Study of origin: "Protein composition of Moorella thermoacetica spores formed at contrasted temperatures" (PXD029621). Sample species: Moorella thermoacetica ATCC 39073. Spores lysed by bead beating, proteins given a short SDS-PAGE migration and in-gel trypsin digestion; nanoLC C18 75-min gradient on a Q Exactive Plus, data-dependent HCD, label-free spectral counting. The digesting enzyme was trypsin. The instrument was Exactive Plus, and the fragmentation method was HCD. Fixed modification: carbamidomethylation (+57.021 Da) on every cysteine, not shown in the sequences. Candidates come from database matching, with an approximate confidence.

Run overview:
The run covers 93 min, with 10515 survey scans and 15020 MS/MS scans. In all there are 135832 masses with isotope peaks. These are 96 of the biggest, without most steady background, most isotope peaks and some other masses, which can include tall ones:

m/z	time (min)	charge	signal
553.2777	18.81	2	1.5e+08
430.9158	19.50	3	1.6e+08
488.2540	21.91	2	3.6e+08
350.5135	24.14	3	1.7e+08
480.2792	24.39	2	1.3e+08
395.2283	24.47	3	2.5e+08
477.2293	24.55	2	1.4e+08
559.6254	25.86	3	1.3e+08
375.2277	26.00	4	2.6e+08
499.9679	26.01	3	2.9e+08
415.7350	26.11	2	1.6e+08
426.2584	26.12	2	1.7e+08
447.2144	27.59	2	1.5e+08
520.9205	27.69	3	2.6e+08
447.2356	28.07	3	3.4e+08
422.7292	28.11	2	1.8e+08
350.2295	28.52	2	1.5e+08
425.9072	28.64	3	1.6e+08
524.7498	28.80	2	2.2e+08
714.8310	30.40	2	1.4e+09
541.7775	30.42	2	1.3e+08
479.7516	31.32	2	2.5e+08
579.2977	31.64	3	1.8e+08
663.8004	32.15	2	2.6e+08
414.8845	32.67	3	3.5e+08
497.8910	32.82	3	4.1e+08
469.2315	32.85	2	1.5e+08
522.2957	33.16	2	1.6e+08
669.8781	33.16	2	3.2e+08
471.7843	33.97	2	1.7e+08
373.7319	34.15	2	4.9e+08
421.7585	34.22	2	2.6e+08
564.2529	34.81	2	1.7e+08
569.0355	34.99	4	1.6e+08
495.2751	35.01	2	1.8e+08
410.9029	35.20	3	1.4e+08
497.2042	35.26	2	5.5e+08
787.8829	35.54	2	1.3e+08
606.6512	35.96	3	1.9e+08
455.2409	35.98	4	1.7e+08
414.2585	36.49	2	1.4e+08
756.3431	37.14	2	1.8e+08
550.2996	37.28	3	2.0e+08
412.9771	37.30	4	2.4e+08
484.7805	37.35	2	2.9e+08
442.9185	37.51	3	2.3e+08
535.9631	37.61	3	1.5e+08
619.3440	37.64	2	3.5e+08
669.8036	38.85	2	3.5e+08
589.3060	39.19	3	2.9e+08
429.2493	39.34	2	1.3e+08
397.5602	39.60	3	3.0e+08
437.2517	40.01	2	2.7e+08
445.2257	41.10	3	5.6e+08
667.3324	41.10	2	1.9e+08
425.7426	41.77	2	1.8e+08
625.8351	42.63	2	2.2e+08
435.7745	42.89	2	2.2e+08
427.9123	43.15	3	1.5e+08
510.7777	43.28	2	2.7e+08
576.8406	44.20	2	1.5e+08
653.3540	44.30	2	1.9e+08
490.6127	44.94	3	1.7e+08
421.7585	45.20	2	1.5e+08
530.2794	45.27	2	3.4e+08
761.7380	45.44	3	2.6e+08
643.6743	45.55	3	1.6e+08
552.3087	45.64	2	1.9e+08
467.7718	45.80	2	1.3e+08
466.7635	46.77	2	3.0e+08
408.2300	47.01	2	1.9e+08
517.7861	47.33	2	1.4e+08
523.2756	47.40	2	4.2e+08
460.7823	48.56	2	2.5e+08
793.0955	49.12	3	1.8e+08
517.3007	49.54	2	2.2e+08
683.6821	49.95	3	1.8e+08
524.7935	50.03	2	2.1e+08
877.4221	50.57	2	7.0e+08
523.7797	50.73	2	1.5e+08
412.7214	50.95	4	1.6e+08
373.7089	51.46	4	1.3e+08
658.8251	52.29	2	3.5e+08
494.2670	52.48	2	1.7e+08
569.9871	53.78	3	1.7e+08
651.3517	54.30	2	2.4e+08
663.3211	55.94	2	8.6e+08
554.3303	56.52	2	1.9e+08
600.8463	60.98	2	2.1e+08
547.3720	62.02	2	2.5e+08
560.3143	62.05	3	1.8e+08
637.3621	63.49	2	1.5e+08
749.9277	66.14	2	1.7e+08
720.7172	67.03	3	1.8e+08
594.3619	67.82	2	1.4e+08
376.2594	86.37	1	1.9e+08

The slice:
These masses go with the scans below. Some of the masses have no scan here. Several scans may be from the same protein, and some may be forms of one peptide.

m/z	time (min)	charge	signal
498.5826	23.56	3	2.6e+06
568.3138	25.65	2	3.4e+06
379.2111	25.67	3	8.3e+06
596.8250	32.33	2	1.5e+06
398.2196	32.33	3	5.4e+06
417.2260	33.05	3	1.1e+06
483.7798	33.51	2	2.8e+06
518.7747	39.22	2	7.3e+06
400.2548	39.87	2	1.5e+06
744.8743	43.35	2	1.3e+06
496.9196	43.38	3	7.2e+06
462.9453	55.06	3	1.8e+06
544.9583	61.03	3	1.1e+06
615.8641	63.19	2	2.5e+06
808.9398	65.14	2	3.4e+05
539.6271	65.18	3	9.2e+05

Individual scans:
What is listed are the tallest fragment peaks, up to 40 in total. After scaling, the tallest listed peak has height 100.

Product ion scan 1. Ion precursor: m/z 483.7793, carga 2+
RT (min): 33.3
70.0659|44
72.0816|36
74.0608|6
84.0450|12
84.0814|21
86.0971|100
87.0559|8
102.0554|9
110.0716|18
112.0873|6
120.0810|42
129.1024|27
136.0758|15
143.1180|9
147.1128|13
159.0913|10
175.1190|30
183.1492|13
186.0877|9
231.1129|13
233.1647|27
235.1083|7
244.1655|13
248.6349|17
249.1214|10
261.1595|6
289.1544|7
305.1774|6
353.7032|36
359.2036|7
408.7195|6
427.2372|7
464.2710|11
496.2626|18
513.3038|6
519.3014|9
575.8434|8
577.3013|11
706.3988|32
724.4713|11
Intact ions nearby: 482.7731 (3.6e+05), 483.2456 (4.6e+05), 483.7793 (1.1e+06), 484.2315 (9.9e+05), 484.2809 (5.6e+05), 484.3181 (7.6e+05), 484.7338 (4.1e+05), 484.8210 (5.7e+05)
Peptide: IFPLHSPR 99%
Fragment matches:
70.0659|44 immonium P
72.0816|36 ?
74.0608|6 ?
84.0450|12 ?
84.0814|21 ?
86.0971|100 immonium L/I
87.0559|8 ?
102.0554|9 ?
110.0716|18 immonium H
112.0873|6 immonium R-NH3
120.0810|42 immonium F
129.1024|27 ?
136.0758|15 ?
143.1180|9 ?
147.1128|13 ?
159.0913|10 ?
175.1190|30 y1
183.1492|13 ?
186.0877|9 ?
231.1129|13 ?
233.1647|27 a2
235.1083|7 ?
244.1655|13 ?
248.6349|17 y4++
249.1214|10 ?
261.1595|6 b2
289.1544|7 ?
305.1774|6 y5++
353.7032|36 y6++
359.2036|7 y3
408.7195|6 ?
427.2372|7 y7++
464.2710|11 ?
496.2626|18 y4
513.3038|6 ?
519.3014|9 ?
575.8434|8 ?
577.3013|11 ?
706.3988|32 y6
724.4713|11 ?

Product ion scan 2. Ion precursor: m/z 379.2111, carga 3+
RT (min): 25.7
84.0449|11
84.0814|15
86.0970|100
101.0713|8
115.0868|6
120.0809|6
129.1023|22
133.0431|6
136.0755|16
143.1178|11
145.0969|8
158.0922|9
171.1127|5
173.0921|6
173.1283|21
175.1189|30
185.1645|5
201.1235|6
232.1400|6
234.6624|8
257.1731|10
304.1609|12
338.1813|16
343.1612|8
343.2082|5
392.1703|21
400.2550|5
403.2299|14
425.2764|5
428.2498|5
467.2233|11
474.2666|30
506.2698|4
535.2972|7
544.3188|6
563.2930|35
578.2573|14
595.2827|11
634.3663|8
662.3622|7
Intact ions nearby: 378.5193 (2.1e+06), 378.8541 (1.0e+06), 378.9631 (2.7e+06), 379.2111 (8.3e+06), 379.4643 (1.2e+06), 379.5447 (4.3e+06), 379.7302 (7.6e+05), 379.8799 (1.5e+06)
Peptide: RVSYGVAVER 99%
Fragment matches:
84.0449|11 immonium E-H2O
84.0814|15 ?
86.0970|100 ?
101.0713|8 ?
115.0868|6 ?
120.0809|6 b2-NH3++
129.1023|22 ?
133.0431|6 ?
136.0755|16 immonium Y
143.1178|11 ?
145.0969|8 ?
158.0922|9 y1-NH3
171.1127|5 ?
173.0921|6 ?
173.1283|21 ?
175.1189|30 y1
185.1645|5 ?
201.1235|6 ?
232.1400|6 ?
234.6624|8 ?
257.1731|10 ?
304.1609|12 y2
338.1813|16 ?
343.1612|8 ?
343.2082|5 b3
392.1703|21 ?
400.2550|5 ?
403.2299|14 y3
425.2764|5 ?
428.2498|5 ?
467.2233|11 ?
474.2666|30 y4
506.2698|4 b4
535.2972|7 a5
544.3188|6 ?
563.2930|35 b5
578.2573|14 ?
595.2827|11 ?
634.3663|8 a6
662.3622|7 b6

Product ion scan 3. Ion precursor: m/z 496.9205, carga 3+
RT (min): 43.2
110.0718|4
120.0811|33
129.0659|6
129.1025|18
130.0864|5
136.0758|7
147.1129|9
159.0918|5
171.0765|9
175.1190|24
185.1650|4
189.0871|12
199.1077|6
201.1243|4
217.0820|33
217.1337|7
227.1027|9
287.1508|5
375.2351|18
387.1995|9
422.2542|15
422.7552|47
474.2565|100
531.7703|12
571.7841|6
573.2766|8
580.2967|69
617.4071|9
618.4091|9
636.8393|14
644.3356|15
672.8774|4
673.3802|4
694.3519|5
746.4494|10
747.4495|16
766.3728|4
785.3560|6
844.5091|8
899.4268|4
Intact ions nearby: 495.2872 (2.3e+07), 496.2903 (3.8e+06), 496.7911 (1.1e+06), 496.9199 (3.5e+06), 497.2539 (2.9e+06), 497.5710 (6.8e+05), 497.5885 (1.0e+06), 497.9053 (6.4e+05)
Peptide: TDIPDFRPGDTVR 99%
Fragment matches:
110.0718|4 ?
120.0811|33 immonium F
129.0659|6 ?
129.1025|18 ?
130.0864|5 ?
136.0758|7 ?
147.1129|9 ?
159.0918|5 ?
171.0765|9 ?
175.1190|24 y1
185.1650|4 ?
189.0871|12 a2
199.1077|6 ?
201.1243|4 internal-TV
217.0820|33 b2
217.1337|7 ?
227.1027|9 ?
287.1508|5 ?
375.2351|18 y3
387.1995|9 y10+++
422.2542|15 ?
422.7552|47 ?
474.2565|100 y8++
531.7703|12 y9++
571.7841|6 y10-NH3++
573.2766|8 ?
580.2967|69 y10++
617.4071|9 ?
618.4091|9 ?
636.8393|14 y11++
644.3356|15 y6
672.8774|4 ?
673.3802|4 ?
694.3519|5 y12++
746.4494|10 ?
747.4495|16 ?
766.3728|4 ?
785.3560|6 ?
844.5091|8 ?
899.4268|4 ?

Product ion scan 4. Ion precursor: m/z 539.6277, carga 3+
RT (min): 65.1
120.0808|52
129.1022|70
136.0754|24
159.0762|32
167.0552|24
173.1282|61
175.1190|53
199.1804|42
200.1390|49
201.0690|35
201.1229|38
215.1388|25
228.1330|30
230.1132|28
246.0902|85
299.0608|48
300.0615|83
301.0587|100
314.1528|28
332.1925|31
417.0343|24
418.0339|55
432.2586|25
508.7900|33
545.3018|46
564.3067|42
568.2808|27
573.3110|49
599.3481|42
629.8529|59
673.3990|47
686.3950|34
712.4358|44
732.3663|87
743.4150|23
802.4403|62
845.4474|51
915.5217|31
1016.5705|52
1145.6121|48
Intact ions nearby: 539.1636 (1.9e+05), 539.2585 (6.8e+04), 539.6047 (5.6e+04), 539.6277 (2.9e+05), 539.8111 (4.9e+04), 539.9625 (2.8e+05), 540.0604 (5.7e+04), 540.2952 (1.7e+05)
Peptide: MNIIETLEKEQLR 99%
Fragment matches:
120.0808|52 ?
129.1022|70 ?
136.0754|24 ?
159.0762|32 ?
167.0552|24 ?
173.1282|61 ?
175.1190|53 y1
199.1804|42 ?
200.1390|49 ?
201.0690|35 ?
201.1229|38 ?
215.1388|25 ?
228.1330|30 ?
230.1132|28 ?
246.0902|85 b2
299.0608|48 ?
300.0615|83 ?
301.0587|100 ?
314.1528|28 ?
332.1925|31 ?
417.0343|24 ?
418.0339|55 ?
432.2586|25 ?
508.7900|33 y8++
545.3018|46 y4
564.3067|42 y9-H2O++
568.2808|27 ?
573.3110|49 y9++
599.3481|42 ?
629.8529|59 y10++
673.3990|47 y5
686.3950|34 y11++
712.4358|44 ?
732.3663|87 ?
743.4150|23 y12++
802.4403|62 y6
845.4474|51 ?
915.5217|31 y7
1016.5705|52 y8
1145.6121|48 y9

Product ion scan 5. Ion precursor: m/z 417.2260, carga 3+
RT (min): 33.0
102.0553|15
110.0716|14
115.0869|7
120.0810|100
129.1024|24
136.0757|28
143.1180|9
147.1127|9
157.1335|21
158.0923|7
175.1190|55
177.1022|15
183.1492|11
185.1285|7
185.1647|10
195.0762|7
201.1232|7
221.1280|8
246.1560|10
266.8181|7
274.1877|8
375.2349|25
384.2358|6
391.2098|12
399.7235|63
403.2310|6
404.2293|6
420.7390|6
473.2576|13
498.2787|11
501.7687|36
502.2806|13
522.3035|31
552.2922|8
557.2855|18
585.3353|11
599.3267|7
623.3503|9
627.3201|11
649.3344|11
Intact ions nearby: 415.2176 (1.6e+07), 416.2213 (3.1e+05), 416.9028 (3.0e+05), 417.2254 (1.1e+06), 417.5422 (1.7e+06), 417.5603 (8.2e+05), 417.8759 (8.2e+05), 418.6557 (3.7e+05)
Peptide: GRGINETFTVR 99%
Fragment matches:
102.0553|15 immonium E
110.0716|14 ?
115.0869|7 ?
120.0810|100 immonium F
129.1024|24 ?
136.0757|28 ?
143.1180|9 ?
147.1127|9 ?
157.1335|21 ?
158.0923|7 y1-NH3
175.1190|55 y1
177.1022|15 ?
183.1492|11 ?
185.1285|7 ?
185.1647|10 ?
195.0762|7 ?
201.1232|7 ?
221.1280|8 ?
246.1560|10 ?
266.8181|7 ?
274.1877|8 y2
375.2349|25 y3
384.2358|6 b4
391.2098|12 ?
399.7235|63 ?
403.2310|6 ?
404.2293|6 ?
420.7390|6 ?
473.2576|13 ?
498.2787|11 b5
501.7687|36 ?
502.2806|13 ?
522.3035|31 y4
552.2922|8 ?
557.2855|18 ?
585.3353|11 ?
599.3267|7 a6
623.3503|9 y5
627.3201|11 b6
649.3344|11 ?

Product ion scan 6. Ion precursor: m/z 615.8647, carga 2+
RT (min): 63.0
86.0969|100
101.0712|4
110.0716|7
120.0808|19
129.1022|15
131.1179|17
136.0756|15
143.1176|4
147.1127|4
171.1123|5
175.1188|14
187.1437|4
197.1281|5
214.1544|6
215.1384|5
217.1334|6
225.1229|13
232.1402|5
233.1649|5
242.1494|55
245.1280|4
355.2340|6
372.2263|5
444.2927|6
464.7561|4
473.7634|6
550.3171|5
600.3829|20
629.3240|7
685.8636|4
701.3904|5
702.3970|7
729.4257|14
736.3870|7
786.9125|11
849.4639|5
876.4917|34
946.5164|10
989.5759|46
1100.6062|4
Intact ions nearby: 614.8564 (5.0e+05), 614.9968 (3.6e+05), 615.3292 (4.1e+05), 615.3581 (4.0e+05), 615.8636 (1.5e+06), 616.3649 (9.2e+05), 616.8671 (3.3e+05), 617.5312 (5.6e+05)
Peptide: IQIFEGVVIGR 99%
Fragment matches:
86.0969|100 immonium L/I
101.0712|4 immonium Q
110.0716|7 ?
120.0808|19 immonium F
129.1022|15 ?
131.1179|17 ?
136.0756|15 ?
143.1176|4 internal-IG-CO
147.1127|4 ?
171.1123|5 internal-IG
175.1188|14 y1
187.1437|4 ?
197.1281|5 ?
214.1544|6 a2
215.1384|5 ?
217.1334|6 ?
225.1229|13 b2-NH3
232.1402|5 y2
233.1649|5 ?
242.1494|55 b2
245.1280|4 ?
355.2340|6 b3
372.2263|5 ?
444.2927|6 y4
464.7561|4 ?
473.7634|6 ?
550.3171|5 y10-H2O++
600.3829|20 y6
629.3240|7 ?
685.8636|4 ?
701.3904|5 ?
702.3970|7 ?
729.4257|14 y7
736.3870|7 ?
786.9125|11 ?
849.4639|5 ?
876.4917|34 y8
946.5164|10 ?
989.5759|46 y9
1100.6062|4 y10-NH3

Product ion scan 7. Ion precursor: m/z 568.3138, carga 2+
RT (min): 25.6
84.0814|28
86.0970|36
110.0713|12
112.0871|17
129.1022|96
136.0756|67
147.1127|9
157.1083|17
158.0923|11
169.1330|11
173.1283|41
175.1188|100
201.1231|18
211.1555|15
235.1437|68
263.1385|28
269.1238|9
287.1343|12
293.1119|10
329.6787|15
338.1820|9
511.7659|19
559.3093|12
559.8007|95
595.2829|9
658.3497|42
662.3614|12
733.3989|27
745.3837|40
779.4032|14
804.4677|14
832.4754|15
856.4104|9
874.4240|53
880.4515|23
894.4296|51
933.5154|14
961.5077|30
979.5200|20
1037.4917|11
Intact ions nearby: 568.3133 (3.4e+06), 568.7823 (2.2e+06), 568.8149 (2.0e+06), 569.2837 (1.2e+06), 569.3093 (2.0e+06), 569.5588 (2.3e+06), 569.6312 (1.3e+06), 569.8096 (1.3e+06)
Peptide: RVSYGVAVER 99%
Fragment matches:
84.0814|28 ?
86.0970|36 ?
110.0713|12 ?
112.0871|17 immonium R-NH3
129.1022|96 ?
136.0756|67 immonium Y
147.1127|9 ?
157.1083|17 y1-H2O
158.0923|11 y1-NH3
169.1330|11 ?
173.1283|41 ?
175.1188|100 y1
201.1231|18 ?
211.1555|15 ?
235.1437|68 ?
263.1385|28 ?
269.1238|9 ?
287.1343|12 y2-NH3
293.1119|10 ?
329.6787|15 ?
338.1820|9 ?
511.7659|19 ?
559.3093|12 precursor-H2O++
559.8007|95 precursor-NH3++
595.2829|9 ?
658.3497|42 ?
662.3614|12 b6
733.3989|27 b7
745.3837|40 ?
779.4032|14 ?
804.4677|14 ?
832.4754|15 ?
856.4104|9 ?
874.4240|53 ?
880.4515|23 y8
894.4296|51 ?
933.5154|14 a9
961.5077|30 b9
979.5200|20 y9
1037.4917|11 ?
Likely also present: VYESPEVTGR [z=2] - 263.1385 (b2); 658.3497 (y6); 745.3837 (y7); 874.4240 (y8); 1037.4917 (y9)

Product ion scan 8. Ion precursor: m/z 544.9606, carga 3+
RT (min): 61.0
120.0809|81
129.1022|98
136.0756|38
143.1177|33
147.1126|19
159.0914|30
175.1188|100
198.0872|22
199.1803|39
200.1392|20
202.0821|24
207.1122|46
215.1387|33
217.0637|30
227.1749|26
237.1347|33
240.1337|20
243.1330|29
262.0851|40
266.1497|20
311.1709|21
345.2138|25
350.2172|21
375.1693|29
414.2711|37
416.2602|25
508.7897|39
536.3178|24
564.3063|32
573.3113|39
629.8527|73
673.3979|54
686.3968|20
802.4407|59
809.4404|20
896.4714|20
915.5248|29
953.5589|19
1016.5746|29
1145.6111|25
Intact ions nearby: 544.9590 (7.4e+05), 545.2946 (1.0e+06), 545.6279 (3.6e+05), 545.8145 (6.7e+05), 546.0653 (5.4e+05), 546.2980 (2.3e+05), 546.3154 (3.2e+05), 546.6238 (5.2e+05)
Against scan 4, the neutral mass is about 16.00 Da heavier. The peaks in common include that scan's y6, y7, y8, y8++, y9, y9++, y10++ and y11++. Shifted by that mass: that scan's b2 to 262.0851.
Peptide: M[Oxidation]NIIETLEKEQLR 99%
Fragment matches:
120.0809|81 ?
129.1022|98 ?
136.0756|38 ?
143.1177|33 ?
147.1126|19 ?
159.0914|30 ?
175.1188|100 y1
198.0872|22 b2-CH4SO
199.1803|39 internal-II-CO
200.1392|20 ?
202.0821|24 ?
207.1122|46 ?
215.1387|33 internal-TL
217.0637|30 ?
227.1749|26 internal-II
237.1347|33 ?
240.1337|20 ?
243.1330|29 internal-IE
262.0851|40 b2
266.1497|20 ?
311.1709|21 b3-CH4SO
345.2138|25 ?
350.2172|21 ?
375.1693|29 b3
414.2711|37 ?
416.2602|25 y3
508.7897|39 y8++
536.3178|24 ?
564.3063|32 y9-H2O++
573.3113|39 y9++
629.8527|73 y10++
673.3979|54 y5
686.3968|20 y11++
802.4407|59 y6
809.4404|20 ?
896.4714|20 b8-CH4SO
915.5248|29 y7
953.5589|19 ?
1016.5746|29 y8
1145.6111|25 y9

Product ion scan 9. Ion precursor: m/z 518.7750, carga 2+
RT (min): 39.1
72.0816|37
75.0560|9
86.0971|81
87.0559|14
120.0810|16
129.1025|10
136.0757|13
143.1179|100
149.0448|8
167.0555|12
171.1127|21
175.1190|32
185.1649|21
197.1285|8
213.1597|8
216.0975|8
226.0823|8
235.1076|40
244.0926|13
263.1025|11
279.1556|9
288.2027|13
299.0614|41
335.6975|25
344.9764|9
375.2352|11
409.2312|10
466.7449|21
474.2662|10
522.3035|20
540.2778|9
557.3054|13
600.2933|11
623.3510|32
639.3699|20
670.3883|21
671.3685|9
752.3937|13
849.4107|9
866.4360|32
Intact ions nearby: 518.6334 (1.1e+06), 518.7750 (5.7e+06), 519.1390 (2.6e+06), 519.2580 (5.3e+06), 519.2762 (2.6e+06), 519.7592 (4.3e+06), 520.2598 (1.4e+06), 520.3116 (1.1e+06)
Against scan 5, this peptide measures about 213.12 Da lighter. Recurring here: scan 5's y1, y3, y4 and y5. Moved by the same mass: that scan's b4 to 171.1127 (b2 here).
Peptide: GINETFTVR 99%
Fragment matches:
72.0816|37 immonium V
75.0560|9 ?
86.0971|81 immonium L/I
87.0559|14 immonium N
120.0810|16 immonium F
129.1025|10 ?
136.0757|13 ?
143.1179|100 a2
149.0448|8 ?
167.0555|12 ?
171.1127|21 b2
175.1190|32 y1
185.1649|21 ?
197.1285|8 ?
213.1597|8 ?
216.0975|8 internal-NE-CO
226.0823|8 internal-NE-H2O
235.1076|40 ?
244.0926|13 internal-NE
263.1025|11 ?
279.1556|9 ?
288.2027|13 ?
299.0614|41 ?
335.6975|25 ?
344.9764|9 ?
375.2352|11 y3
409.2312|10 ?
466.7449|21 ?
474.2662|10 ?
522.3035|20 y4
540.2778|9 ?
557.3054|13 ?
600.2933|11 ?
623.3510|32 y5
639.3699|20 ?
670.3883|21 ?
671.3685|9 ?
752.3937|13 y6
849.4107|9 y7-NH3
866.4360|32 y7

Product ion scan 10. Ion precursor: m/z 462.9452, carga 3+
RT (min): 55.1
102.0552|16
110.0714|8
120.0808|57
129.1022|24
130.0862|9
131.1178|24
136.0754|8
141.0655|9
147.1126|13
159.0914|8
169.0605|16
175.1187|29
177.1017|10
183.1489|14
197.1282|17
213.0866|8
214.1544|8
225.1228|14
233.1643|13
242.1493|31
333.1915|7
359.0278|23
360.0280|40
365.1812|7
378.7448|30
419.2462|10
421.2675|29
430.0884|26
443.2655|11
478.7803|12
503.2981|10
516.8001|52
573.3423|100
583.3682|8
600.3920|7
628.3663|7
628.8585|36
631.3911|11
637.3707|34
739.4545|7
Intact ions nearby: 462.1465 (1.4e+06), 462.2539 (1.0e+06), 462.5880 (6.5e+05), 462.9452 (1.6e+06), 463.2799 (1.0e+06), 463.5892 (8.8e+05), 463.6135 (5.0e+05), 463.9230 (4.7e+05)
Relative to scan 6, this peptide measures about 156.10 Da heavier. The peaks in common include that scan's b2 and y1. Moved by the same mass: scan 6's y4 to 600.3920 (y5 here).
Peptide: IQIFEGVVIGRR 99%
Fragment matches:
102.0552|16 immonium E
110.0714|8 ?
120.0808|57 immonium F
129.1022|24 ?
130.0862|9 ?
131.1178|24 ?
136.0754|8 ?
141.0655|9 ?
147.1126|13 ?
159.0914|8 ?
169.0605|16 ?
175.1187|29 y1
177.1017|10 ?
183.1489|14 ?
197.1282|17 ?
213.0866|8 ?
214.1544|8 a2
225.1228|14 b2-NH3
233.1643|13 ?
242.1493|31 b2
333.1915|7 ?
359.0278|23 ?
360.0280|40 ?
365.1812|7 ?
378.7448|30 y7++
419.2462|10 ?
421.2675|29 ?
430.0884|26 ?
443.2655|11 y8++
478.7803|12 ?
503.2981|10 ?
516.8001|52 y9++
573.3423|100 y10++
583.3682|8 y5-NH3
600.3920|7 y5
628.3663|7 y11-H2O++
628.8585|36 y11-NH3++
631.3911|11 ?
637.3707|34 y11++
739.4545|7 y7-NH3

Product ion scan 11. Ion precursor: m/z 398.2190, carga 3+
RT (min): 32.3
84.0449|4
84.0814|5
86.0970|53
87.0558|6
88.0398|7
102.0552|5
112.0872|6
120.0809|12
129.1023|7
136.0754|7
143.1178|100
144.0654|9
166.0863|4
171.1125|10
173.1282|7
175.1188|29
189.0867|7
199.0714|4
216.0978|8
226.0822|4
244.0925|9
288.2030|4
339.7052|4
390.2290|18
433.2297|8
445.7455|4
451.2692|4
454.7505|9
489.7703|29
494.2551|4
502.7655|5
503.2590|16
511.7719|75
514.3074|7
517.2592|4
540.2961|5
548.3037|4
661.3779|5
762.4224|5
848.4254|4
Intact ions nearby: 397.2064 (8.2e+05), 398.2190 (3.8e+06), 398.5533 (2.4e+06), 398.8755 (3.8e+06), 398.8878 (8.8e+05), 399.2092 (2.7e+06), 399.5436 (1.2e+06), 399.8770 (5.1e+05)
Peptide: GINETFTVRR 99%
Fragment matches:
84.0449|4 immonium E-H2O
84.0814|5 ?
86.0970|53 immonium L/I
87.0558|6 immonium N
88.0398|7 ?
102.0552|5 immonium E
112.0872|6 immonium R-NH3
120.0809|12 immonium F
129.1023|7 ?
136.0754|7 ?
143.1178|100 a2
144.0654|9 ?
166.0863|4 ?
171.1125|10 b2
173.1282|7 ?
175.1188|29 y1
189.0867|7 ?
199.0714|4 ?
216.0978|8 internal-NE-CO
226.0822|4 internal-NE-H2O
244.0925|9 internal-NE
288.2030|4 ?
339.7052|4 y5++
390.2290|18 y6++
433.2297|8 ?
445.7455|4 y7-H2O++
451.2692|4 ?
454.7505|9 y7++
489.7703|29 ?
494.2551|4 ?
502.7655|5 y8-H2O++
503.2590|16 y8-NH3++
511.7719|75 y8++
514.3074|7 y4-NH3
517.2592|4 ?
540.2961|5 ?
548.3037|4 ?
661.3779|5 y5-NH3
762.4224|5 y6-NH3
848.4254|4 ?

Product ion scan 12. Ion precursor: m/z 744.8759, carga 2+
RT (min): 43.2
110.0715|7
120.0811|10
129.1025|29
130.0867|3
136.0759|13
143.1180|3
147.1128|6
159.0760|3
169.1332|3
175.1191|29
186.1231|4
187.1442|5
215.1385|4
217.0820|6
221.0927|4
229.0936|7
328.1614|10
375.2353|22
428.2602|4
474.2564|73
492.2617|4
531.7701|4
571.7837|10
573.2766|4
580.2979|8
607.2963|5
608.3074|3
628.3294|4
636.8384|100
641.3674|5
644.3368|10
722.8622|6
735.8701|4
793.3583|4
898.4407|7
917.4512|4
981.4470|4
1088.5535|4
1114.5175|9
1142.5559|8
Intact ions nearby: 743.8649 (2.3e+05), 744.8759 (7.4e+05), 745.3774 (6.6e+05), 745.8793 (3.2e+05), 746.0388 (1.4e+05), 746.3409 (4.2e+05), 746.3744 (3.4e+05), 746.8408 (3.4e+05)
The same neutral mass as scan 3, at another charge and at about the same time. Recurring here: scan 3's b2, y1, y3, y6, y8++, y9++, y10++ and y11++.
Peptide: TDIPDFRPGDTVR 99%
Fragment matches:
110.0715|7 ?
120.0811|10 immonium F
129.1025|29 ?
130.0867|3 ?
136.0759|13 ?
143.1180|3 ?
147.1128|6 ?
159.0760|3 ?
169.1332|3 ?
175.1191|29 y1
186.1231|4 ?
187.1442|5 ?
215.1385|4 ?
217.0820|6 b2
221.0927|4 ?
229.0936|7 ?
328.1614|10 ?
375.2353|22 y3
428.2602|4 ?
474.2564|73 y8++
492.2617|4 ?
531.7701|4 y9++
571.7837|10 y10-NH3++
573.2766|4 ?
580.2979|8 y10++
607.2963|5 ?
608.3074|3 ?
628.3294|4 y11-NH3++
636.8384|100 y11++
641.3674|5 ?
644.3368|10 y6
722.8622|6 ?
735.8701|4 precursor-H2O++
793.3583|4 ?
898.4407|7 ?
917.4512|4 ?
981.4470|4 ?
1088.5535|4 ?
1114.5175|9 b10
1142.5559|8 y10-NH3

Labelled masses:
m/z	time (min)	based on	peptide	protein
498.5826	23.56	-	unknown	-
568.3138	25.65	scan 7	RVSYGVAVER	rplS
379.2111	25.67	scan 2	RVSYGVAVER	rplS
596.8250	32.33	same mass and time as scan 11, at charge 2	GINETFTVRR	rplS
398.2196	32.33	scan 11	GINETFTVRR	rplS
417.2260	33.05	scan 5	GRGINETFTVR	rplS
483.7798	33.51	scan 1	IFPLHSPR	rplS
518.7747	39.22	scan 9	GINETFTVR	rplS
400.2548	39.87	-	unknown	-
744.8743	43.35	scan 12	TDIPDFRPGDTVR	rplS
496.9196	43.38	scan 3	TDIPDFRPGDTVR	rplS
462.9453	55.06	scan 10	IQIFEGVVIGRR	rplS
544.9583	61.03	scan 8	M[Oxidation]NIIETLEKEQLR	rplS
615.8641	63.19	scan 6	IQIFEGVVIGR	rplS
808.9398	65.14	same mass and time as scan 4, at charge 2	MNIIETLEKEQLR	rplS
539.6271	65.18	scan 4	MNIIETLEKEQLR	rplS

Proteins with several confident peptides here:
- Scans 1, 2, 3, 4, 5, 6, 7, 8, 9, 10, 11 and 12: 9 peptides of Large ribosomal subunit protein bL19 (rplS, Q2RJV3). These scans cover residues 1-26 and 39-79 of its 113 residues.